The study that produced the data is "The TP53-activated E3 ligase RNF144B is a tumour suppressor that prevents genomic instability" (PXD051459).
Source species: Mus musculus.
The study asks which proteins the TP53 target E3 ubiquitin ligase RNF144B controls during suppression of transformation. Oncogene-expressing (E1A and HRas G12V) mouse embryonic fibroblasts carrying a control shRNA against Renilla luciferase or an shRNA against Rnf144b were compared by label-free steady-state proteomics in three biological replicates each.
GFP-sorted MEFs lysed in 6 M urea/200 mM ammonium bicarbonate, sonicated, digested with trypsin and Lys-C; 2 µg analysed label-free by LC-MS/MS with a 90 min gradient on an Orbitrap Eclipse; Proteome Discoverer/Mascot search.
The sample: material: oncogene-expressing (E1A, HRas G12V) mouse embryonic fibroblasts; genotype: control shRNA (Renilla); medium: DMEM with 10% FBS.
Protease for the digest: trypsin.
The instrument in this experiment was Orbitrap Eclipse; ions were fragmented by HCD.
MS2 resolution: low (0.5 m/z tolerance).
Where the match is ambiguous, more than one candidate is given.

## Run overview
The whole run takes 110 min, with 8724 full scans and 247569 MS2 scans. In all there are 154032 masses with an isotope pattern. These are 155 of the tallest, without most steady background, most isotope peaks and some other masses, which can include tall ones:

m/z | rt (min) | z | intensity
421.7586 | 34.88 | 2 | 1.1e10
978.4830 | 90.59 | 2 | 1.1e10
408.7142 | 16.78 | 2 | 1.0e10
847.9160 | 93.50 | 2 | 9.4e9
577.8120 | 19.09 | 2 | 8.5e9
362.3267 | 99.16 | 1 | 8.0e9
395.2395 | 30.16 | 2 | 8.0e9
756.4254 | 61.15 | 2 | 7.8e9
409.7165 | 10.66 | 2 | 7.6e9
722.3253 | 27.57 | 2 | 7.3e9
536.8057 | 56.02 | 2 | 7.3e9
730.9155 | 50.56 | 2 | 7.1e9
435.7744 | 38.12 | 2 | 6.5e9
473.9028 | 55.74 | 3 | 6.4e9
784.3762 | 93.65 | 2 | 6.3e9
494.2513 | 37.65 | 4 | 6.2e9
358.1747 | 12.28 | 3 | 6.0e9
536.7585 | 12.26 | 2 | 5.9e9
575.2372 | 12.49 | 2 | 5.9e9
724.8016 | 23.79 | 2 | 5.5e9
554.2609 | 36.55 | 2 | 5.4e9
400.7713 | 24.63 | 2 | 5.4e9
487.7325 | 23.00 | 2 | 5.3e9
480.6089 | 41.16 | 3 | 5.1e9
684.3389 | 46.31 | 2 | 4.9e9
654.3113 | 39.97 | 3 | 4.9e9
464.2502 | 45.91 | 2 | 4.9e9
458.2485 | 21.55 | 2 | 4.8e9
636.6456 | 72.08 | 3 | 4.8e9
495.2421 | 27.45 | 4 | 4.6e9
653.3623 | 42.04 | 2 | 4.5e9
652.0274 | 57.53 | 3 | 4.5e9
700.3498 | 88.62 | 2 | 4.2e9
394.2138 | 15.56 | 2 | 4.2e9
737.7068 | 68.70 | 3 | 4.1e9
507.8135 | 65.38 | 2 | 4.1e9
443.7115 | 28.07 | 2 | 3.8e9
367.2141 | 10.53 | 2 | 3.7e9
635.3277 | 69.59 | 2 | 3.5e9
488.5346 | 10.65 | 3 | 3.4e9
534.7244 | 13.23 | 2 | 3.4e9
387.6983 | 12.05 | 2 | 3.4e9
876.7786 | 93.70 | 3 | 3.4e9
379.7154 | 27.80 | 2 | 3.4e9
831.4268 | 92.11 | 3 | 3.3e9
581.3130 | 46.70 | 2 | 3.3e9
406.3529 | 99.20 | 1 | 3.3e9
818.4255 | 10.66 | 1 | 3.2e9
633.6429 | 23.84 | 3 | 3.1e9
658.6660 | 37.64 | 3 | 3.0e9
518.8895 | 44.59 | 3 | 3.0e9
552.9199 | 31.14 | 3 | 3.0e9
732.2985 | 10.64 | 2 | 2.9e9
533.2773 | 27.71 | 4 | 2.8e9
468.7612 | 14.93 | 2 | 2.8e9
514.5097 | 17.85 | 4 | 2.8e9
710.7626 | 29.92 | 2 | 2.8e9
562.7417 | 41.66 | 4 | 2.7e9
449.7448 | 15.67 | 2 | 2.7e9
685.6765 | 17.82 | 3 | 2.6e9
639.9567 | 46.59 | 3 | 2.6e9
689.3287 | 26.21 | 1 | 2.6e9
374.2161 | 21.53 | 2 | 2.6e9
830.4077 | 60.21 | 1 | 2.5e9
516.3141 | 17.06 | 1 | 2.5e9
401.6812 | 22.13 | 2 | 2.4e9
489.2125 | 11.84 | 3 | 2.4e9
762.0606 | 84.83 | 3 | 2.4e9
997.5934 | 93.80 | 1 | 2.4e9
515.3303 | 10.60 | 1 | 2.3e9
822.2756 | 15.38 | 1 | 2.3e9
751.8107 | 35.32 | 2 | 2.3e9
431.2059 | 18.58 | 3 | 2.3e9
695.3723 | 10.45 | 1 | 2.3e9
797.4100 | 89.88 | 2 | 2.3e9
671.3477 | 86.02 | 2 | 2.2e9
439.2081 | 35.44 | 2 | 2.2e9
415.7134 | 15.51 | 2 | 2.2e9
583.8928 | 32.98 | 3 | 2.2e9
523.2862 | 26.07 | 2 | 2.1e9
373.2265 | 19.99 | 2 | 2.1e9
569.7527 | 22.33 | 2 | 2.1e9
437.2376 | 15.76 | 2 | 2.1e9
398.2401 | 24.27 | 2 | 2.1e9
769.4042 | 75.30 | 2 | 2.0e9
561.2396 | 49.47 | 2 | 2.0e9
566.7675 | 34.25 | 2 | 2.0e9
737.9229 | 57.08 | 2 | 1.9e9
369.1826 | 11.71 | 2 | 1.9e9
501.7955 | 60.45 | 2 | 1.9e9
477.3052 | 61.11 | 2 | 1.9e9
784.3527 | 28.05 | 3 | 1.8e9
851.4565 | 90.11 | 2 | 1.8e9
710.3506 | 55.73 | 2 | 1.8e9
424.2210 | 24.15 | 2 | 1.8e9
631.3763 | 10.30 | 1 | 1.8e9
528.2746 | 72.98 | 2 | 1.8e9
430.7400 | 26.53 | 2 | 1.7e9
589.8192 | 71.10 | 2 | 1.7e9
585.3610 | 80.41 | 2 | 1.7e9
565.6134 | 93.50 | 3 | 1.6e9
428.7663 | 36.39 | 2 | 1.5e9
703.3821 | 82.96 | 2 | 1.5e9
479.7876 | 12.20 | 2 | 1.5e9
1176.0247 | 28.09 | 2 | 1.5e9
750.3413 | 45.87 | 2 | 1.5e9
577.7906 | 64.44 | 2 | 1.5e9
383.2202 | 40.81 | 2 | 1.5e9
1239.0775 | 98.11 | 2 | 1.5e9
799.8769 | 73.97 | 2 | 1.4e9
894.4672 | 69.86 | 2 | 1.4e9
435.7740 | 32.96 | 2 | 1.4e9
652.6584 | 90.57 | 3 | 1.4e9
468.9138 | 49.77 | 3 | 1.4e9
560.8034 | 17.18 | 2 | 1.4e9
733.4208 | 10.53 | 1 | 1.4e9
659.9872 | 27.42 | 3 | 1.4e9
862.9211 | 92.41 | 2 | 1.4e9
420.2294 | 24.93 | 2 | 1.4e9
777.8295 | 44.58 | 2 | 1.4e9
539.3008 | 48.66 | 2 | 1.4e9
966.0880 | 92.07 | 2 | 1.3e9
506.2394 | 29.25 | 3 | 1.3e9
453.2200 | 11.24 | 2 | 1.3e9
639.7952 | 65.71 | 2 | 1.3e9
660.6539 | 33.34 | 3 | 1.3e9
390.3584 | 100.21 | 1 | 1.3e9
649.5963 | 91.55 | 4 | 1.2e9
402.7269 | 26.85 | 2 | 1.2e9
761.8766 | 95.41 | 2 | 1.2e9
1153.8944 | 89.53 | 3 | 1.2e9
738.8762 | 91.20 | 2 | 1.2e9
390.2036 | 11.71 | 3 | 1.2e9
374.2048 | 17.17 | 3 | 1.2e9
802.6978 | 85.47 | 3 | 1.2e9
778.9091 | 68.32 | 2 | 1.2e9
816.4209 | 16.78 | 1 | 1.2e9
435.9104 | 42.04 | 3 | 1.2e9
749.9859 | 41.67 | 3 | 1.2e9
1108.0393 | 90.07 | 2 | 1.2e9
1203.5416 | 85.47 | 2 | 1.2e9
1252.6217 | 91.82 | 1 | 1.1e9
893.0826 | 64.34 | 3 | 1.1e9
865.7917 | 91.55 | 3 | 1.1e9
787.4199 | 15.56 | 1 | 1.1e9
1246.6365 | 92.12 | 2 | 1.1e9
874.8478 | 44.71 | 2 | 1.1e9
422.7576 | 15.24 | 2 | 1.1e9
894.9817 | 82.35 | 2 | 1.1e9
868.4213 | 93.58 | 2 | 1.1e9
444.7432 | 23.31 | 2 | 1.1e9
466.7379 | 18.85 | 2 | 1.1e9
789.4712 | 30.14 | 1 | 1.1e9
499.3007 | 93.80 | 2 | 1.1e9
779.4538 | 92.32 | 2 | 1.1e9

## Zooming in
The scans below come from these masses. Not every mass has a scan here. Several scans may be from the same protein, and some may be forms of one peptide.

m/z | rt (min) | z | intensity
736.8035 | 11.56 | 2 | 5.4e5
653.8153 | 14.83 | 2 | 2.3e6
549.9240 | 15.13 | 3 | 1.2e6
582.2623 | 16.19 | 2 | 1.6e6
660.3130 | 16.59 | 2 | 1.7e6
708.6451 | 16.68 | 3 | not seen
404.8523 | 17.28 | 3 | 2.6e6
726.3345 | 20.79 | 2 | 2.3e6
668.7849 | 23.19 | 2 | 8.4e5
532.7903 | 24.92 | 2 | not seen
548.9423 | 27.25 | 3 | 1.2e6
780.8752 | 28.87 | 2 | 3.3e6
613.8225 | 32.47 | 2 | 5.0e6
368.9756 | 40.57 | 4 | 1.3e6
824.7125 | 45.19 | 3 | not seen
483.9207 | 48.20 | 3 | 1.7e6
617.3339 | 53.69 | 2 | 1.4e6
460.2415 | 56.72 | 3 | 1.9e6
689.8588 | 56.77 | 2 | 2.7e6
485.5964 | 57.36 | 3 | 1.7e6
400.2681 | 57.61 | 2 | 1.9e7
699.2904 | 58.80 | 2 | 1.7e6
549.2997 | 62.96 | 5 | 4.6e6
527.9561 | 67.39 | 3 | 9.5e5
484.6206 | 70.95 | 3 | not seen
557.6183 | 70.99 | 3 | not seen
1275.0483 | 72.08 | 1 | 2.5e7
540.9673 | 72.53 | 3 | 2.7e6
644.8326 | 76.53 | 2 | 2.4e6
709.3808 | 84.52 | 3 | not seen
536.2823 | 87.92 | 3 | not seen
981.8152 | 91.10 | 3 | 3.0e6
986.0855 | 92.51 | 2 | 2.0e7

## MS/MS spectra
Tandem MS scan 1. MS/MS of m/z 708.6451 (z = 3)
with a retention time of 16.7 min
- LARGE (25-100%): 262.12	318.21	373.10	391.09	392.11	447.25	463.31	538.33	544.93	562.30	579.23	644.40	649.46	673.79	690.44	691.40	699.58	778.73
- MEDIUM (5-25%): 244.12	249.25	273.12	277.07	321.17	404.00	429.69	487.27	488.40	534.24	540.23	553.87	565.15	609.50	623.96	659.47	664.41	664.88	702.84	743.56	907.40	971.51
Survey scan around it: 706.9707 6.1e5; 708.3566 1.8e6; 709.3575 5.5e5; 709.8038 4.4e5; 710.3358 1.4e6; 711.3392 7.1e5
Assignments:
b7++	429.69
y4+	463.31
b8++	487.27
b9++	544.93
y5+	562.30
b10++	609.50
y6+	649.46
b11-H2O++	664.88
b11++	673.79
p-H2O+++	702.84
b6+	743.56
y7+	778.73
y8+	907.40
Putative IDs:
1. RKLDDDDDDEEESVSQTK: 99%
Source protein: RNA-binding protein 34 (Rbm34, Q8C5L7)

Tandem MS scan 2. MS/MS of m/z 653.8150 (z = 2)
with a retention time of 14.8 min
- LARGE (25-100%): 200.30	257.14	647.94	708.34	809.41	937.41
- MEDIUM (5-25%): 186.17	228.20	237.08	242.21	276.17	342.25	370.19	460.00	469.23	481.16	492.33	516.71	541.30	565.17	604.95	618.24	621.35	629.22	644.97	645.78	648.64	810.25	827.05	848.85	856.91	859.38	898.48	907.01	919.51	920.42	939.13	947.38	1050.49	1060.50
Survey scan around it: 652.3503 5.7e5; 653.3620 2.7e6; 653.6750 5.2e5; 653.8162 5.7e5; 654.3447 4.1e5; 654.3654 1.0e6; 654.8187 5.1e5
Assignments:
b3+	257.14
y2+	276.17
a4+	342.25
b4+	370.19
y8++	469.23
b5-NH3+	481.16
y4+	492.33
y9-H2O++	516.71
y11++	618.24
y5+	621.35
p-H2O++	644.97
y6+	708.34
y7+	809.41
y7+ 13C	810.25
y8-H2O+	919.51
y8-NH3+	920.42
y8+	937.41
y9+	1050.49
Putative IDs:
1. AANIQTSESETR: 99%
Source protein: Pleckstrin homology domain-containing family H member 2 (Plekhh2, Q8C115)

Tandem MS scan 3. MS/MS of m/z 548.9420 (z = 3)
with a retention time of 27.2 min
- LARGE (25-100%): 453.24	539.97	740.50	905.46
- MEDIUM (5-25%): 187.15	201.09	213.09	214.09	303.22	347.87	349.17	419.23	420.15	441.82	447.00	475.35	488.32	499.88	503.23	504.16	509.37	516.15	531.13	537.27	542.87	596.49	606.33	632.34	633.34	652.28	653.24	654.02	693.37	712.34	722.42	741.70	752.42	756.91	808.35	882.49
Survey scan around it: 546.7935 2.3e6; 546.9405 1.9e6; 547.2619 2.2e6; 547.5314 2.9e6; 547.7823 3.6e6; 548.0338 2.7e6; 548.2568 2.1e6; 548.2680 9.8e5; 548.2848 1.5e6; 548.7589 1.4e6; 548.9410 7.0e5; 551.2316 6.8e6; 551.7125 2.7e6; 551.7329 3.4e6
Assignments:
b9++	419.23
y8++	453.24
y4+	475.35
b5+	509.37
y15+++ or y10-H2O++	516.15
b6+	596.49
y5+	606.33
b7+	653.24
y6+	693.37
b8-H2O+	722.42
b8+	740.50
y7+	808.35
y8+	905.46
Putative IDs:
1. VRGPVSGSPDSMNVSR: 99%
Source protein: Inhibitor of nuclear factor kappa-B kinase subunit beta (Ikbkb, O88351)

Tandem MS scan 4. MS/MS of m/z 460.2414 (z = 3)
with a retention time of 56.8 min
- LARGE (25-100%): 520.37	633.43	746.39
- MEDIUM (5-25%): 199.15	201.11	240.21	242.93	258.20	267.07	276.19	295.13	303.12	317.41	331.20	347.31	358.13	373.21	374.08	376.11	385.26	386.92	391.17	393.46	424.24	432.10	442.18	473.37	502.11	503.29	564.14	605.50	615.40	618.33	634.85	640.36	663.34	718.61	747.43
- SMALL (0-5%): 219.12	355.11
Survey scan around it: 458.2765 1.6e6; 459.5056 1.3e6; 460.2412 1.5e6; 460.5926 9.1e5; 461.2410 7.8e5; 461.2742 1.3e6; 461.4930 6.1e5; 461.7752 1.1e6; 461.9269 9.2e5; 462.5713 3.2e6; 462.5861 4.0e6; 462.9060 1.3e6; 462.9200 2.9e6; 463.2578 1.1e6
Assignments:
b2-H2O+	240.21
b2+	258.20
y2+	276.19
b3+	373.21
y3+	391.17
y4+ or b4+	520.37
y5+ or b5+	633.43
y6+ or b6+	746.39
Putative IDs:
1. KEDFLLLEDEK: 99%
Source protein: G2 and S phase-expressed protein 1 (Gtse1, Q8R080)

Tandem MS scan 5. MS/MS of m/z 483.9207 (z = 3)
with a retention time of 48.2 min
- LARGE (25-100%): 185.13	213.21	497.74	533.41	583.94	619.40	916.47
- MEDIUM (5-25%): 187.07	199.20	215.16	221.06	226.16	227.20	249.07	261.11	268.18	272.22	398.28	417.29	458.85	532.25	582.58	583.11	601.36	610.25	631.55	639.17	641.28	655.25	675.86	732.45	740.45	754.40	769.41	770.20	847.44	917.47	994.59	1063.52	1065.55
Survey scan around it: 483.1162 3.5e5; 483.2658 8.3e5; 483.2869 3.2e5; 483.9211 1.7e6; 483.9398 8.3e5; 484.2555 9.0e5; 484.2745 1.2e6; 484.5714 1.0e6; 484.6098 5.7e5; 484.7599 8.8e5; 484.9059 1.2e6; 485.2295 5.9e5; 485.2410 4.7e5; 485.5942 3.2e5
Assignments:
y2+	261.11
b3-H2O+	268.18
y3+	398.28
y8++	458.85
y9++	532.25
y10++	583.11
y6+	655.25
y7+	769.41
y8+	916.47
y8+ 13C	917.47
y9+	1063.52
Putative IDs:
1. ATLTFFNSAVHNK: 99%
Source protein: Cullin-associated NEDD8-dissociated protein 2 (Cand2, Q6ZQ73)

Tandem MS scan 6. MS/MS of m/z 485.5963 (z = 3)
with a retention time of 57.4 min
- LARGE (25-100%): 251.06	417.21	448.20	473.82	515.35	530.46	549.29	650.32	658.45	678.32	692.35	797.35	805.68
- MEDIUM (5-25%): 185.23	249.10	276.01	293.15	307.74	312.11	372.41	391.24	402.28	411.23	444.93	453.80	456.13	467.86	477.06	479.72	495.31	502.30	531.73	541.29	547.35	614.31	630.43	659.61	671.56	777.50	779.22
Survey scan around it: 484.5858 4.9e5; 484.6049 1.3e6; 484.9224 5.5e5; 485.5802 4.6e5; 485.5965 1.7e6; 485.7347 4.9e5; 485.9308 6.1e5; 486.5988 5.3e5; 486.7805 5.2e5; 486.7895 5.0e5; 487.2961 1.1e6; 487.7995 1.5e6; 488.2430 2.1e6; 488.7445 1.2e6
Assignments:
y3+	391.24
b3+	417.21
b7-H2O++	444.93
y4+	448.20
b7++	453.80
p-H2O+++	479.72
b8-H2O++	495.31
b4+	530.46
y5+	549.29
a5+	630.43
y6+	650.32
b5+	658.45
b5+ 13C	659.61
y7+	797.35
Putative IDs:
1. RLFLQFTTGTDR: 99%
Source protein: Ubiquitin-protein ligase E3A (Ube3a, O08759)

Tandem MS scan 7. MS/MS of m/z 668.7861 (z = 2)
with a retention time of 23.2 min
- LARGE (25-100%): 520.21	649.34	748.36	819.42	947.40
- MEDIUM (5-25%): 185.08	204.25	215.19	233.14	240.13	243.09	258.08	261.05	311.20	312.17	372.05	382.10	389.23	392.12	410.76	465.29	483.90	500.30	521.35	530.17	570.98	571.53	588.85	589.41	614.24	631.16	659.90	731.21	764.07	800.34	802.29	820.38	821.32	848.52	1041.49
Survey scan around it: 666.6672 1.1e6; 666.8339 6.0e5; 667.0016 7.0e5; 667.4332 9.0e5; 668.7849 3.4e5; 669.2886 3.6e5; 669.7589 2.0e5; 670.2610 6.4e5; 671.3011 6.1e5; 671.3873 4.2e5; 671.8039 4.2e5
Assignments:
y2-NH3+	215.19
a2+	233.14
b2-H2O+	243.09
b2+	261.05
b3-H2O+	372.05
y3+	392.12
y8-H2O++	465.29
b4-H2O+	500.30
y4+	520.21
y4+ 13C	521.35
y5-H2O+	631.16
y5+	649.34
p-H2O++	659.90
y6-NH3+	731.21
y6+	748.36
b7-NH3+	800.34
y7-NH3+	802.29
y7+	819.42
y7+ 13C	820.38
y8+	947.40
Putative IDs:
1. EMEQAVEQC[Carbamidomethyl]GR: 99%
Source protein: Inhibitor of nuclear factor kappa-B kinase subunit beta (Ikbkb, O88351)

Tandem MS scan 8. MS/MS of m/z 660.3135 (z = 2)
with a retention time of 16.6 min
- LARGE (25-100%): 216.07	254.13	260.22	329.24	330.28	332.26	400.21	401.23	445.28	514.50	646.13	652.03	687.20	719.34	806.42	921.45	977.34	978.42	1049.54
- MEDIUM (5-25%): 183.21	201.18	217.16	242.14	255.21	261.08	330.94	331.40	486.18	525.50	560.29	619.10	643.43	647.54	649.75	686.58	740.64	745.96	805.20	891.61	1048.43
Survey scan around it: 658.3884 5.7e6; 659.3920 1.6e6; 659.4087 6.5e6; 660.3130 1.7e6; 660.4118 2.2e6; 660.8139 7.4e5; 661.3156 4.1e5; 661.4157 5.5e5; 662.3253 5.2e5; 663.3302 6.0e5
Assignments:
b2-H2O+	183.21
b2+	201.18
b3-H2O+	254.13
b5+	400.21
y4-NH3+	401.23
a6+	486.18
y12++	560.29
y7+	719.34
y8+	806.42
y10+	977.34
y11+	1048.43
Putative IDs:
1. ISAAGNSGN[Deamidated]ESGVR: 90%
Source protein: Interferon-induced helicase C domain-containing protein 1 (Ifih1, Q8R5F7)

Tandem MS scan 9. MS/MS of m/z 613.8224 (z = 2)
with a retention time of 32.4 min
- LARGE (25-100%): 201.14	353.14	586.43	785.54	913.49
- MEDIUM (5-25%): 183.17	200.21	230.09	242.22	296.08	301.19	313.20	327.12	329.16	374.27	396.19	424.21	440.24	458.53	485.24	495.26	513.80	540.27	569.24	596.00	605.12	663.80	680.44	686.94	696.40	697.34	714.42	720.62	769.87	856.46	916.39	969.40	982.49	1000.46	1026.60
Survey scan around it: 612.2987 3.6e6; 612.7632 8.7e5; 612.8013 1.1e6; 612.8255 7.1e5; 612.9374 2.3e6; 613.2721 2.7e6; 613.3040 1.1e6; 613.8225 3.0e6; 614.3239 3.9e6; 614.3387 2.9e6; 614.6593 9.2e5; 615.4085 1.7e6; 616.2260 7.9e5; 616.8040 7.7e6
Assignments:
b2-H2O+	183.17
b2+	201.14
y2-H2O+	242.22
b3-H2O+	296.08
b4-H2O+	353.14
y3+	374.27
b5-H2O+	424.21
b6-H2O+	495.26
y10++	513.80
y5-NH3+	569.24
y5+	586.43
p-H2O++	605.12
y6-H2O+	696.40
y6-NH3+	697.34
y6+	714.42
y7+	785.54
y8+	856.46
y9+	913.49
y10+	1026.60
Putative IDs:
1. EALGAAQPDNLK: 99%
Source protein: Cullin-associated NEDD8-dissociated protein 2 (Cand2, Q6ZQ73)

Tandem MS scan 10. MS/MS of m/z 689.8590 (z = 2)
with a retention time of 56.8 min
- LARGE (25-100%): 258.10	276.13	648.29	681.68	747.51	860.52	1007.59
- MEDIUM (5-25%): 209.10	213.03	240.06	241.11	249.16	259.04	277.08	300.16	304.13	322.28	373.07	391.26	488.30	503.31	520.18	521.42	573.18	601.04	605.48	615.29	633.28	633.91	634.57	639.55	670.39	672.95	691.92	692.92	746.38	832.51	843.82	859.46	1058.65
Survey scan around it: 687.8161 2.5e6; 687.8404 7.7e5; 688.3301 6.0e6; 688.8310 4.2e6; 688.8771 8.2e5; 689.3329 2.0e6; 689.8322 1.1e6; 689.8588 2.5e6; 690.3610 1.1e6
The same neutral mass as scan 4, in a different charge state and at about the same time. Shared peaks include scan 4's b2+, b3+, y2+ and y3+.
Assignments:
b2-H2O+	240.06
b2+	258.10
y2+	276.13
b3+	373.07
y3+	391.26
y4+ or b4+	520.18
b5-H2O+ or y5-H2O+	615.29
y5+ or b5+	633.28
p-NH3++	681.68
y6+ or b6+	746.38
y7+ or b7+	859.46
Putative IDs:
1. KEDFLLLEDEK: 99%
Source protein: G2 and S phase-expressed protein 1 (Gtse1, Q8R080)

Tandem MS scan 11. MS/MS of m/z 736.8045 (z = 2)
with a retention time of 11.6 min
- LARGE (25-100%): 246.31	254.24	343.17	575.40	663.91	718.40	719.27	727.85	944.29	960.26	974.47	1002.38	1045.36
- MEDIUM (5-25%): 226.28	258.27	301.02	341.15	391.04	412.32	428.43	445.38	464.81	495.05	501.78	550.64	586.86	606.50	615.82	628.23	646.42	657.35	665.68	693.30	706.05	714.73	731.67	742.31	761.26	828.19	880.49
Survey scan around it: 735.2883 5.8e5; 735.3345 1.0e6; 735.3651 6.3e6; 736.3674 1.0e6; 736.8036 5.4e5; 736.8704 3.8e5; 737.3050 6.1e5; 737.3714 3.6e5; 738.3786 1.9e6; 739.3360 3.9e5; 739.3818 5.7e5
Assignments:
a3+	226.28
b3+	254.24
b4+	341.15
b5+	428.43
y4+	495.05
p-H2O++	727.85
y6+	742.31
y8+	944.29
b10-H2O+	960.26
y9+	1045.36
Putative IDs:
1. GPVSSTSDC[Carbamidomethyl]STSC[Carbamidomethyl]K: 99%
Source protein: Trinucleotide repeat-containing gene 6A protein (Tnrc6a, Q3UHK8)

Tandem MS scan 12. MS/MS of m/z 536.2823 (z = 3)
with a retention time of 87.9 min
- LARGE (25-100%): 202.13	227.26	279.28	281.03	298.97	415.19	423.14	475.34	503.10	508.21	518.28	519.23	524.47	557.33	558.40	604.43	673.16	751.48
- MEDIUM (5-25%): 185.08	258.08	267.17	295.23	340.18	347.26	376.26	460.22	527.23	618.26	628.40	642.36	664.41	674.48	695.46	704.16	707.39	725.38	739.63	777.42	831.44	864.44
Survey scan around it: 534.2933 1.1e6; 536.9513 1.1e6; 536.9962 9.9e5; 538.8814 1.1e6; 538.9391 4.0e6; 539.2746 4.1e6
Assignments:
b2-NH3+	185.08
b2+	202.13
y6++	376.26
y4+	475.34
y5+	604.43
b6+	642.36
b7-H2O+	725.38
y6+	751.48
y7+	864.44
Putative IDs:
1. SNPELTTLFESIQK: 99%
Source protein: Cullin-associated NEDD8-dissociated protein 2 (Cand2, Q6ZQ73)

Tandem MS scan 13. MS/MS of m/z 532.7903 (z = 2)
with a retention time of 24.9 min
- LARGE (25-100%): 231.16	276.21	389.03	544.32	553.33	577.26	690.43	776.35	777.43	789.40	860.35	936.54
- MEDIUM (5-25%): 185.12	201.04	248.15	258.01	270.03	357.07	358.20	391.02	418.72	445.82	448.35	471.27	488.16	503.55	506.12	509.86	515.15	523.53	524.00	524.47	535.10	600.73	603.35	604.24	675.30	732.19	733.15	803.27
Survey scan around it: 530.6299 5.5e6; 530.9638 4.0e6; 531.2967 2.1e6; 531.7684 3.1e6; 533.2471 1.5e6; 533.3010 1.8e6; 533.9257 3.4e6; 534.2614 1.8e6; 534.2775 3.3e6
Assignments:
a2+	248.15
y2+ or b2+	276.21
b8++	445.82
b4-NH3+	471.27
y4+	506.12
p-H2O++	524.00
y5+	577.26
y6+	690.43
y7+	789.40
y8+	936.54
Putative IDs:
1. KFVIADDTR: 99%
Source protein: Interferon-induced helicase C domain-containing protein 1 (Ifih1, Q8R5F7)

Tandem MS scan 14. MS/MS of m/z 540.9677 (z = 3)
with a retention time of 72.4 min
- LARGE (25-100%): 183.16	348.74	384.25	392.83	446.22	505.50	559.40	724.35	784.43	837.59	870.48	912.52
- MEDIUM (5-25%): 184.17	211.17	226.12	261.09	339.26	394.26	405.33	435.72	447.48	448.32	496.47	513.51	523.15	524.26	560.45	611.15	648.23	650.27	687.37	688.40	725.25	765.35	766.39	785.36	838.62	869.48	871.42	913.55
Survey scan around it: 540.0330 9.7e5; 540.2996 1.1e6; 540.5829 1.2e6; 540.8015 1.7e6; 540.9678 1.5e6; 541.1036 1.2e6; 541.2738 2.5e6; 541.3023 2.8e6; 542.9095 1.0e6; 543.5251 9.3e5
Assignments:
b2-H2O+	183.16
b4++	226.12
y7++	392.83
y4+	446.22
y9++	505.50
y5+	559.40
y5+ 13C	560.45
b5+	611.15
y6+	687.37
y6+ 13C	688.40
b6+	724.35
b6+ 13C	725.25
y7+	784.43
y7+ 13C	785.36
b7+	837.59
b7+ 13C	838.62
Putative IDs:
1. SLLHC[Carbamidomethyl]LLPQLSSPR: 99%
Source protein: Cullin-associated NEDD8-dissociated protein 2 (Cand2, Q6ZQ73)

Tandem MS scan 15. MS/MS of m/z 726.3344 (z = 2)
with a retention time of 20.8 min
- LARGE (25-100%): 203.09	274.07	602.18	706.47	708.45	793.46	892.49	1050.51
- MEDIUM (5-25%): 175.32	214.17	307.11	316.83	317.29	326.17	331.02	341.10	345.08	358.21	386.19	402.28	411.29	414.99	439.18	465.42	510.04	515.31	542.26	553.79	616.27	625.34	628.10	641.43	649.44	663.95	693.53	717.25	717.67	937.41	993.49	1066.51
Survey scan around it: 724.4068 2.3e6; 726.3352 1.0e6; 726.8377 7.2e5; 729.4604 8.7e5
Assignments:
b2+	203.09
b3+	274.07
y2+	307.11
a4+	317.29
b4+	345.08
b5+	402.28
y4+	465.42
b7-H2O+	542.26
y14-H2O++	616.27
y14++	625.34
b8-H2O+	641.43
y6+	649.44
y7+	706.47
p-H2O++	717.25
y8+	793.46
y9+	892.49
y10+	993.49
y11+	1050.51
Putative IDs:
1. MAAAGGTVSGPSSAC[Carbamidomethyl]K: 99%
Source protein: E3 ubiquitin-protein ligase HECTD1 (Hectd1, Q69ZR2)

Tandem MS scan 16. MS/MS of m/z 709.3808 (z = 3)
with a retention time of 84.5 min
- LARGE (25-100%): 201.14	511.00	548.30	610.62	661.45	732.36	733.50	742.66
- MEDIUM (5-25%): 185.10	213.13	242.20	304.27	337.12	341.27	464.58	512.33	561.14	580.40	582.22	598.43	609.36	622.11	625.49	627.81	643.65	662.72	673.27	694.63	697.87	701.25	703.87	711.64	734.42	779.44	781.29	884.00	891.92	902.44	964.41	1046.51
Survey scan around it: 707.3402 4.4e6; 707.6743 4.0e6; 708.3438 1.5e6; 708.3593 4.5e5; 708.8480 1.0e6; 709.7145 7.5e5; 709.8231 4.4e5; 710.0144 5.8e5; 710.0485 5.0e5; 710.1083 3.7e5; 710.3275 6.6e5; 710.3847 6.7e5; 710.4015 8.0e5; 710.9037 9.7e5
Assignments:
b2+	201.14
b5-H2O+	512.33
y4+	548.30
b6-H2O+	625.49
y5+	661.45
b15++	697.87
y6+	732.36
b16++	733.50
y15++	742.66
y8+	902.44
y10+	1046.51
Putative IDs:
1. TVLSELPPAATGSGLAINVC[Carbamidomethyl]R: 90%
Source protein: Cullin-associated NEDD8-dissociated protein 2 (Cand2, Q6ZQ73)

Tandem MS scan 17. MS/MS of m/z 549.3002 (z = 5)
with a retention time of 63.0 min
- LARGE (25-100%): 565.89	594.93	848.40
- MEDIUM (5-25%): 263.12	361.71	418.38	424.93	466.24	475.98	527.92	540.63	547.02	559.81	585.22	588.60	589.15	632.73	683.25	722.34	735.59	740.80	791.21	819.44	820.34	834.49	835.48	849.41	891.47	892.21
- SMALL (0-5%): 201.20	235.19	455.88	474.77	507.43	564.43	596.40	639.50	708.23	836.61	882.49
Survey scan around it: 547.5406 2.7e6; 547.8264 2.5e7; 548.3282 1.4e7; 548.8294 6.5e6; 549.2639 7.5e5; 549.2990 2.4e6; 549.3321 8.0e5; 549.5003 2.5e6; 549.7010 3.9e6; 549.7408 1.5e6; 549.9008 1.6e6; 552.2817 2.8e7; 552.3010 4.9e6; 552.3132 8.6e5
Assignments:
b9++	424.93
b5+	466.24
y8++	507.43
y14+++	547.02
y15-H2O+++	559.81
y15+++	565.89
y16+++	594.93
y11++	683.25
b8+	735.59
b16++ or y12++	740.80
y13++	791.21
y14++	819.44
y23+++	834.49
b9+ or y15++	848.40
Putative IDs:
1. AVAHSPTALISGGTDTHLVIRPLMER: 90%
Source protein: U3 small nucleolar RNA-associated protein 4 homolog (Utp4, Q8R2N2)

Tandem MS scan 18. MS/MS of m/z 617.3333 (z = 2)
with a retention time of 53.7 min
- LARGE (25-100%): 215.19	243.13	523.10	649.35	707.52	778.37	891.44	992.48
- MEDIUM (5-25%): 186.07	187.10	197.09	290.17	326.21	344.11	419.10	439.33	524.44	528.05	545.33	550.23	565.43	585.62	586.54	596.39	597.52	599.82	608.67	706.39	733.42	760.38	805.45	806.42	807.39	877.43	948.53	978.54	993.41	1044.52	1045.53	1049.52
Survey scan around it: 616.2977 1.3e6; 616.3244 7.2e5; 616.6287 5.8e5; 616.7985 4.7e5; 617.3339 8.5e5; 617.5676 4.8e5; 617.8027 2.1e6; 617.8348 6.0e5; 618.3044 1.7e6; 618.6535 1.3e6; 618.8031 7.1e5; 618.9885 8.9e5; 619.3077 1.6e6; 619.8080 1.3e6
Assignments:
b2+	186.07
b6+	528.05
p-H2O++	608.67
y6+	706.39
y7+	805.45
Putative IDs:
1. GQATAVPLSFSR: 90%
Source protein: tRNA (32-2'-O)-methyltransferase regulator THADA (Thada, A8C756)

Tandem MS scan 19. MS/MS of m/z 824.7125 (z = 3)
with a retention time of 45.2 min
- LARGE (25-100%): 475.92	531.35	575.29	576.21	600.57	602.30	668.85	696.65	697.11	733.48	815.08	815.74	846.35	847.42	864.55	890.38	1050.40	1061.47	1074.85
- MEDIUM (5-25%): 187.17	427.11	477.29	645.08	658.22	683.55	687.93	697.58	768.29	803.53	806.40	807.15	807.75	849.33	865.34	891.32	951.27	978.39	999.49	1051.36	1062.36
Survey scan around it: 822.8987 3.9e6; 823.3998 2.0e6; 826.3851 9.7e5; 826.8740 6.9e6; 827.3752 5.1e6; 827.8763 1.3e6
Assignments:
y5+	575.29
y5+ 13C	576.21
b6-H2O+	602.30
y13-H2O++	687.93
y13++	696.65
b7+	733.48
b8-H2O+	846.35
b8-H2O+ 13C	847.42
b16++	849.33
b8+	864.55
y8+	890.38
y8+ 13C	891.32
b9+	951.27
y9+	1050.40
y9+ 13C	1051.36
Putative IDs:
1. LSHPGQLMSQPSSAC[Carbamidomethyl]DSLPESDK selected as M+1: 90%
Source protein: Inhibitor of nuclear factor kappa-B kinase subunit beta (Ikbkb, O88351)

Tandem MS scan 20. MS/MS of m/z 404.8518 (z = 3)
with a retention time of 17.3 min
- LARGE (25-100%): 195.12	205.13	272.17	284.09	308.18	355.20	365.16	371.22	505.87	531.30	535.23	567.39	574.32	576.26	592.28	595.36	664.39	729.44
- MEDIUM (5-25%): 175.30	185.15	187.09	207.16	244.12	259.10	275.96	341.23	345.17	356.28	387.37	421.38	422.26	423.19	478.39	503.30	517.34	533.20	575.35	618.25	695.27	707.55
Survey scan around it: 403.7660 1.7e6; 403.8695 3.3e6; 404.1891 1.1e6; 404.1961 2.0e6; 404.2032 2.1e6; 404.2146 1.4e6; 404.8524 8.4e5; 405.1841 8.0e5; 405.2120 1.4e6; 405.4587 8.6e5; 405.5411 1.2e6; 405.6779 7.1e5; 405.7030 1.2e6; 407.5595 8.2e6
Assignments:
b2+	195.12
y2+	272.17
b3+	308.18
y3+	371.22
b4+	423.19
y4+	531.30
b6+	595.36
y5+	618.25
Putative IDs:
1. GHLN[Deamidated]GDSC[Carbamidomethyl]VPR: 95%
Source protein: tRNA (32-2'-O)-methyltransferase regulator THADA (Thada, A8C756)

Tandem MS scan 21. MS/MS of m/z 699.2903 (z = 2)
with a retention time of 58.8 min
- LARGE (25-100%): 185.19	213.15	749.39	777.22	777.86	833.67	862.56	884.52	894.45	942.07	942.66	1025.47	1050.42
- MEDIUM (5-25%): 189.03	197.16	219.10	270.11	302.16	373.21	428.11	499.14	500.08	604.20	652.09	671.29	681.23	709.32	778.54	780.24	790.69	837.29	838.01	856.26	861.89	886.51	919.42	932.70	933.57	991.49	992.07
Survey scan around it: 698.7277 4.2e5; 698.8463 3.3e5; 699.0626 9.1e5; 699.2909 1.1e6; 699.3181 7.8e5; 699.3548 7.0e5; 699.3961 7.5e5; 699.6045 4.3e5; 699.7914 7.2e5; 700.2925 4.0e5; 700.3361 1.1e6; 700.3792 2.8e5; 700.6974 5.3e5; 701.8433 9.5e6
Assignments:
a2+	189.03
y2+	219.10
b3-H2O+	270.11
y6+	681.23
b10+	919.42
b11+	1050.42
Putative IDs:
1. DTASGPSTDSMELS: 90%
Source protein: Cullin-associated NEDD8-dissociated protein 2 (Cand2, Q6ZQ73)

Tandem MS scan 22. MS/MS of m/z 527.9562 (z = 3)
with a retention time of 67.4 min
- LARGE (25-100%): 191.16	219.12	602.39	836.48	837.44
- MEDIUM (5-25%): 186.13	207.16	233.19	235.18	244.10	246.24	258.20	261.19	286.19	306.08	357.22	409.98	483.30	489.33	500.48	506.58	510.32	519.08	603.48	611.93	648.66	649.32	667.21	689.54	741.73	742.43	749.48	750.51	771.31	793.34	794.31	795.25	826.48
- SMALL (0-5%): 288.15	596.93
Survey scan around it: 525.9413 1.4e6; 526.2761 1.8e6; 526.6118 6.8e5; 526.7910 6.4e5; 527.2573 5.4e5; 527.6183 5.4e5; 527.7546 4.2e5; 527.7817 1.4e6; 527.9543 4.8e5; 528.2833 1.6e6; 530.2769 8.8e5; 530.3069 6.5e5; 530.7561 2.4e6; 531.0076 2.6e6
Assignments:
a2+	258.20
b2+	286.19
y4+	489.33
y5+	602.39
y5+ 13C	603.48
y11++	649.32
y6+	689.54
y12++	741.73
y7+	826.48
Putative IDs:
1. VWGQVWHSIQTLK: 90%
Source protein: Inhibitor of nuclear factor kappa-B kinase subunit beta (Ikbkb, O88351)

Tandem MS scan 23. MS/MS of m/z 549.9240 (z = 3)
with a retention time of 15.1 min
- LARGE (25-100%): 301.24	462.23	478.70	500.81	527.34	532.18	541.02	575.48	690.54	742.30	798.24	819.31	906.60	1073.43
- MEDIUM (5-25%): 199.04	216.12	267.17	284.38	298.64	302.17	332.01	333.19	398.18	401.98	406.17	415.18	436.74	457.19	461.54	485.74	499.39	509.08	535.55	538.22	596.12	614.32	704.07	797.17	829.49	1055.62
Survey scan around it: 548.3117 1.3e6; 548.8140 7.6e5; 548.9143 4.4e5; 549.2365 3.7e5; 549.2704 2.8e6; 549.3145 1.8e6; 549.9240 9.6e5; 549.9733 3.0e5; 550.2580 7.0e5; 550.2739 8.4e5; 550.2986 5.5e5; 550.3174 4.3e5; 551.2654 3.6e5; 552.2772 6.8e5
Assignments:
a2+	216.12
y3+	333.19
b4+	398.18
b8-H2O++	406.17
b8++	415.18
y4+	462.23
b5+	527.34
y5+	575.48
b6+	614.32
y6+	690.54
b7+	742.30
y7+	819.31
b8+	829.49
y8+	906.60
b10+	1073.43
Putative IDs:
1. RSPGESQSEDIEASR: 99%
Source protein: Ubiquitin-protein ligase E3A (Ube3a, O08759)

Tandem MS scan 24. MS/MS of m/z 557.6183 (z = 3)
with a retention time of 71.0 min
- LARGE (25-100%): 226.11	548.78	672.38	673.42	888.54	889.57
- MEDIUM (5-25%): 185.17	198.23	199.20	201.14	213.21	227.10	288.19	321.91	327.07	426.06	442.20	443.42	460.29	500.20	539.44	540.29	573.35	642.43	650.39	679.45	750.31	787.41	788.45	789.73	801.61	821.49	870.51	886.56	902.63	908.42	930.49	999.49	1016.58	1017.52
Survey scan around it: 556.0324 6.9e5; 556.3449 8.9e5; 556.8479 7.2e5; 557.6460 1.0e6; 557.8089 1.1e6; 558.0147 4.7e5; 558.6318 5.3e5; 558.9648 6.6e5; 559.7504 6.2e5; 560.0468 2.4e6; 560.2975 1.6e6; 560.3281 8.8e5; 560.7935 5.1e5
Assignments: -
Putative IDs: no reliable match

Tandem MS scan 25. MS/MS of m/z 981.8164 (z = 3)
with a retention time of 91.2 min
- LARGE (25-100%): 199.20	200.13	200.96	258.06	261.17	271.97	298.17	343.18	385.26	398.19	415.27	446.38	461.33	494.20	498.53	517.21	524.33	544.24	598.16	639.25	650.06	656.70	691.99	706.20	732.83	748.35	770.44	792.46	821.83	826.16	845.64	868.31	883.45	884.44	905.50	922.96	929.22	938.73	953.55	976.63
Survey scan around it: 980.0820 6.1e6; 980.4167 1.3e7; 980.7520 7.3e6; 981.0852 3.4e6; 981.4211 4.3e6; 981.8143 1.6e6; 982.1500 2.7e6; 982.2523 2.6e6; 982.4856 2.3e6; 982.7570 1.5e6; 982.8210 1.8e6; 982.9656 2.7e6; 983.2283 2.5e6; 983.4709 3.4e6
Assignments:
y4+	446.38
y5+	517.21
b5+	598.16
b13++	706.20
b7+	770.44
y7+	792.46
b8+	883.45
b8+ 13C	884.44
y8+	905.50
y9+	976.63
Putative IDs:
1. NRDPDTAIDDAQVELDAQALFQAGELK: 90%
Source protein: Annexin A5 (Anxa5, P48036)

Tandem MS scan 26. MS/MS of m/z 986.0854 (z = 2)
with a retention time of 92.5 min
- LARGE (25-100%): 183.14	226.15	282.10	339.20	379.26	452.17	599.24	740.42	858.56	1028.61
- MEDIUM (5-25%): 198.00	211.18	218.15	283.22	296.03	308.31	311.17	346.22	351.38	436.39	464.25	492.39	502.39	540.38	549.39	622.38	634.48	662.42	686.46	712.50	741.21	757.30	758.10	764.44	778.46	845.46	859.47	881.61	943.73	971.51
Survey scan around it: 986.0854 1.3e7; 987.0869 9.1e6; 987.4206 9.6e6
Assignments:
y2+	218.15
b3+	282.10
y4+	346.22
a4+	351.38
b4+	379.26
a5+	464.25
b5+	492.39
y6+	502.39
y7+	599.24
y8+	686.46
y9-NH3+ or y16++	740.42
y9+	757.30
y18++	845.46
y10+	858.56
y10+ 13C	859.47
b9+	943.73
y11+	971.51
y12+	1028.61
Putative IDs:
1. PAIPLPQILGLTASPGVGAAK: 99%
Source protein: Interferon-induced helicase C domain-containing protein 1 (Ifih1, Q8R5F7)

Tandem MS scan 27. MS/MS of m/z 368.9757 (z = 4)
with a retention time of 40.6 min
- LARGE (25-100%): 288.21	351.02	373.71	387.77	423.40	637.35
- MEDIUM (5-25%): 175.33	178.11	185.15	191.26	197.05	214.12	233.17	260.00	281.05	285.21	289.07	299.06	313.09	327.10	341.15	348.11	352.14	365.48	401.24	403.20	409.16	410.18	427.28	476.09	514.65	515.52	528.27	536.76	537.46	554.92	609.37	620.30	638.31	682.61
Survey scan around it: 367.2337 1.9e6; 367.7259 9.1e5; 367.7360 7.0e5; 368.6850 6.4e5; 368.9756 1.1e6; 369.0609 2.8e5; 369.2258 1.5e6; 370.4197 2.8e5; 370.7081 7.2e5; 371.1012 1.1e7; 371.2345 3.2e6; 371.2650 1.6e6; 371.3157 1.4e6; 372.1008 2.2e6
Assignments:
b2+	214.12
a3+	285.21
y2+	288.21
b3+	313.09
b7++ or y10+++	387.77
y3+	401.24
b4+	410.18
b8++	423.40
y4+	515.52
b10++	536.76
b6+	637.35
b6+ 13C	638.31
Putative IDs:
1. GRVPQVHALNILR: 99%
Source protein: tRNA (32-2'-O)-methyltransferase regulator THADA (Thada, A8C756)

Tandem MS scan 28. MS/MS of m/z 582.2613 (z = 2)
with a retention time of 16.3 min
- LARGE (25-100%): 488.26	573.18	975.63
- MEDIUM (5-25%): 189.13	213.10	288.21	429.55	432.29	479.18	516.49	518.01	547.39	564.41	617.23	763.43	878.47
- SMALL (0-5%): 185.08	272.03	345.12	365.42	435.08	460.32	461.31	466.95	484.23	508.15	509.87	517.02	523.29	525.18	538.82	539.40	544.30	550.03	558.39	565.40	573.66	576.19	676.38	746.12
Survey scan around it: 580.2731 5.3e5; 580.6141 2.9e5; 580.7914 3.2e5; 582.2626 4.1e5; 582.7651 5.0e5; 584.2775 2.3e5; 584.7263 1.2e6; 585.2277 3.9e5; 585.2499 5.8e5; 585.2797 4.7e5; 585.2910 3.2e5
Assignments:
b2+	189.13
y2+	288.21
y4+	432.29
a5+	460.32
y9-H2O++	479.18
b5+	488.26
y10++	538.82
y5+	547.39
p-H2O++	573.18
b6+	617.23
y6+	676.38
y7+	763.43
y8+	878.47
y9+	975.63
Putative IDs:
1. STPDSEN[Deamidated]GSIR: 99%
Source protein: tRNA (32-2'-O)-methyltransferase regulator THADA (Thada, A8C756)

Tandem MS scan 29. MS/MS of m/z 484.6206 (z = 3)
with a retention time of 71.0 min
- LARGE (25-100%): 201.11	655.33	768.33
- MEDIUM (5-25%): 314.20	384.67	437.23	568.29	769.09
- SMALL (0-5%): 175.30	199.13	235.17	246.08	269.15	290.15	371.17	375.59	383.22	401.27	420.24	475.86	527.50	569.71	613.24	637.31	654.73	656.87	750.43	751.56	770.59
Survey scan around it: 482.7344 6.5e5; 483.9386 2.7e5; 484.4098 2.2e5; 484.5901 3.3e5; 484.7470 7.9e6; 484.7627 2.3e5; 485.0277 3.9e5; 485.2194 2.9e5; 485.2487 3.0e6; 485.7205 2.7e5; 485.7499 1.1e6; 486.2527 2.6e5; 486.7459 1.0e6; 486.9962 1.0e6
Assignments:
y1+	175.30
b7++	384.67
y11+++	437.23
y5-NH3+ or y10-H2O++	568.29
b6-H2O+	637.31
b6+ or y11++	655.33
b7-H2O+	750.43
b7-H2O+ 13C	751.56
b7+	768.33
Putative IDs:
1. AARERAIVPLEAR: 90%
Source protein: Transcription elongation regulator 1 (Tcerg1, Q8CGF7)

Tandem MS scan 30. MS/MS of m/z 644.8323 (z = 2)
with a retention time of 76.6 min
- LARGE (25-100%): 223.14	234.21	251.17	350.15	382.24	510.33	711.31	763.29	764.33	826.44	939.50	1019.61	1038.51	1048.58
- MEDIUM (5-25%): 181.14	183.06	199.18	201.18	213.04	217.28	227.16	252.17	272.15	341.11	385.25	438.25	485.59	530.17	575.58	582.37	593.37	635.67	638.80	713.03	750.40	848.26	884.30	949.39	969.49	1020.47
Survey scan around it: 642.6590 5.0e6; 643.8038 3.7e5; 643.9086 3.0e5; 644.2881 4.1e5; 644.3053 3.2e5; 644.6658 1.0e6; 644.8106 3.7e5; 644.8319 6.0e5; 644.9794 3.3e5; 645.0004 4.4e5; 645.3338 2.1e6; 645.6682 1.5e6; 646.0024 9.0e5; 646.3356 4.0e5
Assignments:
a2+	223.14
b2+	251.17
y2+	272.15
b3+	350.15
y3+	385.25
p-H2O++	635.67
y5+	711.31
y6+	826.44
y7+	939.50
y8+	1038.51
Putative IDs:
1. SYVIDYYLPR: 99%
Source protein: tRNA (32-2'-O)-methyltransferase regulator THADA (Thada, A8C756)

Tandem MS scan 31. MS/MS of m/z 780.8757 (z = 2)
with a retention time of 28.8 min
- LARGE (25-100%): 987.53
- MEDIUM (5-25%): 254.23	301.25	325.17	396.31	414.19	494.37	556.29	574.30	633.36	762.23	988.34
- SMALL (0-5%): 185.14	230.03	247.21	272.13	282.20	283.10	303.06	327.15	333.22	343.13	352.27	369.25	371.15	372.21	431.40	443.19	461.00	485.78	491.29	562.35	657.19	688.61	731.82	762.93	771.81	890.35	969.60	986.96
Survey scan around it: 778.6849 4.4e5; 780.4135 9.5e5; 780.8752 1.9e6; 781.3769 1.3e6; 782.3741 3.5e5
Assignments:
b2+	185.14
b3-H2O+	254.23
b3+	272.13
b4-H2O+	325.17
y3+	333.22
b4+	343.13
b5-H2O+	396.31
b5+	414.19
y5+	491.29
y10++	494.37
b6-H2O+	556.29
y6+	562.35
b6+	574.30
y7+	633.36
y9+	890.35
y10+	987.53
y10+ 13C	988.34
Putative IDs:
1. ALSAAC[Carbamidomethyl]PQEAAGTASR: 99%
Source protein: Cullin-associated NEDD8-dissociated protein 2 (Cand2, Q6ZQ73)

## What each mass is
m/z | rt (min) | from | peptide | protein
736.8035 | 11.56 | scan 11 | GPVSSTSDC[Carbamidomethyl]STSC[Carbamidomethyl]K | Tnrc6a
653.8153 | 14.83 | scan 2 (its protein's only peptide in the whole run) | AANIQTSESETR | Plekhh2 (rests on one peptide)
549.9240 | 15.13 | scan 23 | RSPGESQSEDIEASR | Ube3a
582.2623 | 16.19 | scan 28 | STPDSEN[Deamidated]GSIR | Thada
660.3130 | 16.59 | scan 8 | ISAAGNSGN[Deamidated]ESGVR | Ifih1
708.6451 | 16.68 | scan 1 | RKLDDDDDDEEESVSQTK | Rbm34
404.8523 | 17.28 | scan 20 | GHLN[Deamidated]GDSC[Carbamidomethyl]VPR | Thada
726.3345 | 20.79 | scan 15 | MAAAGGTVSGPSSAC[Carbamidomethyl]K | Hectd1
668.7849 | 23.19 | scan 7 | EMEQAVEQC[Carbamidomethyl]GR | Ikbkb
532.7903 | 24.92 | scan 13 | KFVIADDTR | Ifih1
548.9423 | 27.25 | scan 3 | VRGPVSGSPDSMNVSR | Ikbkb
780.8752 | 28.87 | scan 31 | ALSAAC[Carbamidomethyl]PQEAAGTASR | Cand2
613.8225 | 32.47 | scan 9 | EALGAAQPDNLK | Cand2
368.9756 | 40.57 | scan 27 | GRVPQVHALNILR | Thada
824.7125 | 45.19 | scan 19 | LSHPGQLMSQPSSAC[Carbamidomethyl]DSLPESDK selected as M+1 | Ikbkb
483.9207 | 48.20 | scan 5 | ATLTFFNSAVHNK | Cand2
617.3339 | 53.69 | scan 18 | GQATAVPLSFSR | Thada
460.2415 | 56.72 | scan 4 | KEDFLLLEDEK | Gtse1
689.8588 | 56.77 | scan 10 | KEDFLLLEDEK | Gtse1
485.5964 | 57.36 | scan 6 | RLFLQFTTGTDR | Ube3a
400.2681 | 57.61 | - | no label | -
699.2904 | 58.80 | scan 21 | DTASGPSTDSMELS | Cand2
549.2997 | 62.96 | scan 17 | AVAHSPTALISGGTDTHLVIRPLMER | Utp4
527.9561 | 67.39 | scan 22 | VWGQVWHSIQTLK | Ikbkb
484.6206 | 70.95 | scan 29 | AARERAIVPLEAR | Tcerg1
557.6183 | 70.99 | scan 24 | no label | -
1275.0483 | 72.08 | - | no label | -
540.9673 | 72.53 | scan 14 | SLLHC[Carbamidomethyl]LLPQLSSPR | Cand2
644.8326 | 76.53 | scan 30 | SYVIDYYLPR | Thada
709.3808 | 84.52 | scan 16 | TVLSELPPAATGSGLAINVC[Carbamidomethyl]R | Cand2
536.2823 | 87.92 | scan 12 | SNPELTTLFESIQK | Cand2
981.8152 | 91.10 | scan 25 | NRDPDTAIDDAQVELDAQALFQAGELK | Anxa5
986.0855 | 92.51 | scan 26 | PAIPLPQILGLTASPGVGAAK | Ifih1

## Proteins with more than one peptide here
- Scans 3, 7, 19 and 22: 4 peptides of Inhibitor of nuclear factor kappa-B kinase subunit beta (Ikbkb, O88351). These scans cover residues 429-441, 516-526 and 665-703 of its 757 residues.
- Scans 5, 9, 12, 14, 16, 21 and 31: 7 peptides of Cullin-associated NEDD8-dissociated protein 2 (Cand2, Q6ZQ73). These scans cover residues 112-132, 175-188, 809-824, 919-930, 1029-1041 and 1208-1235 of its 1235 residues.
- Scans 6 and 23: 2 peptides of Ubiquitin-protein ligase E3A (Ube3a, O08759). These scans cover residues 7-21 and 798-809 of its 870 residues.
- Scans 8, 13 and 26: 3 peptides of Interferon-induced helicase C domain-containing protein 1 (Ifih1, Q8R5F7). These scans cover residues 152-165, 478-498 and 539-547 of its 1025 residues.
- Scans 18, 20, 27, 28 and 30: 5 peptides of tRNA (32-2'-O)-methyltransferase regulator THADA (Thada, A8C756). These scans cover residues 380-390, 543-552, 699-709, 1194-1206 and 1528-1539 of its 1938 residues.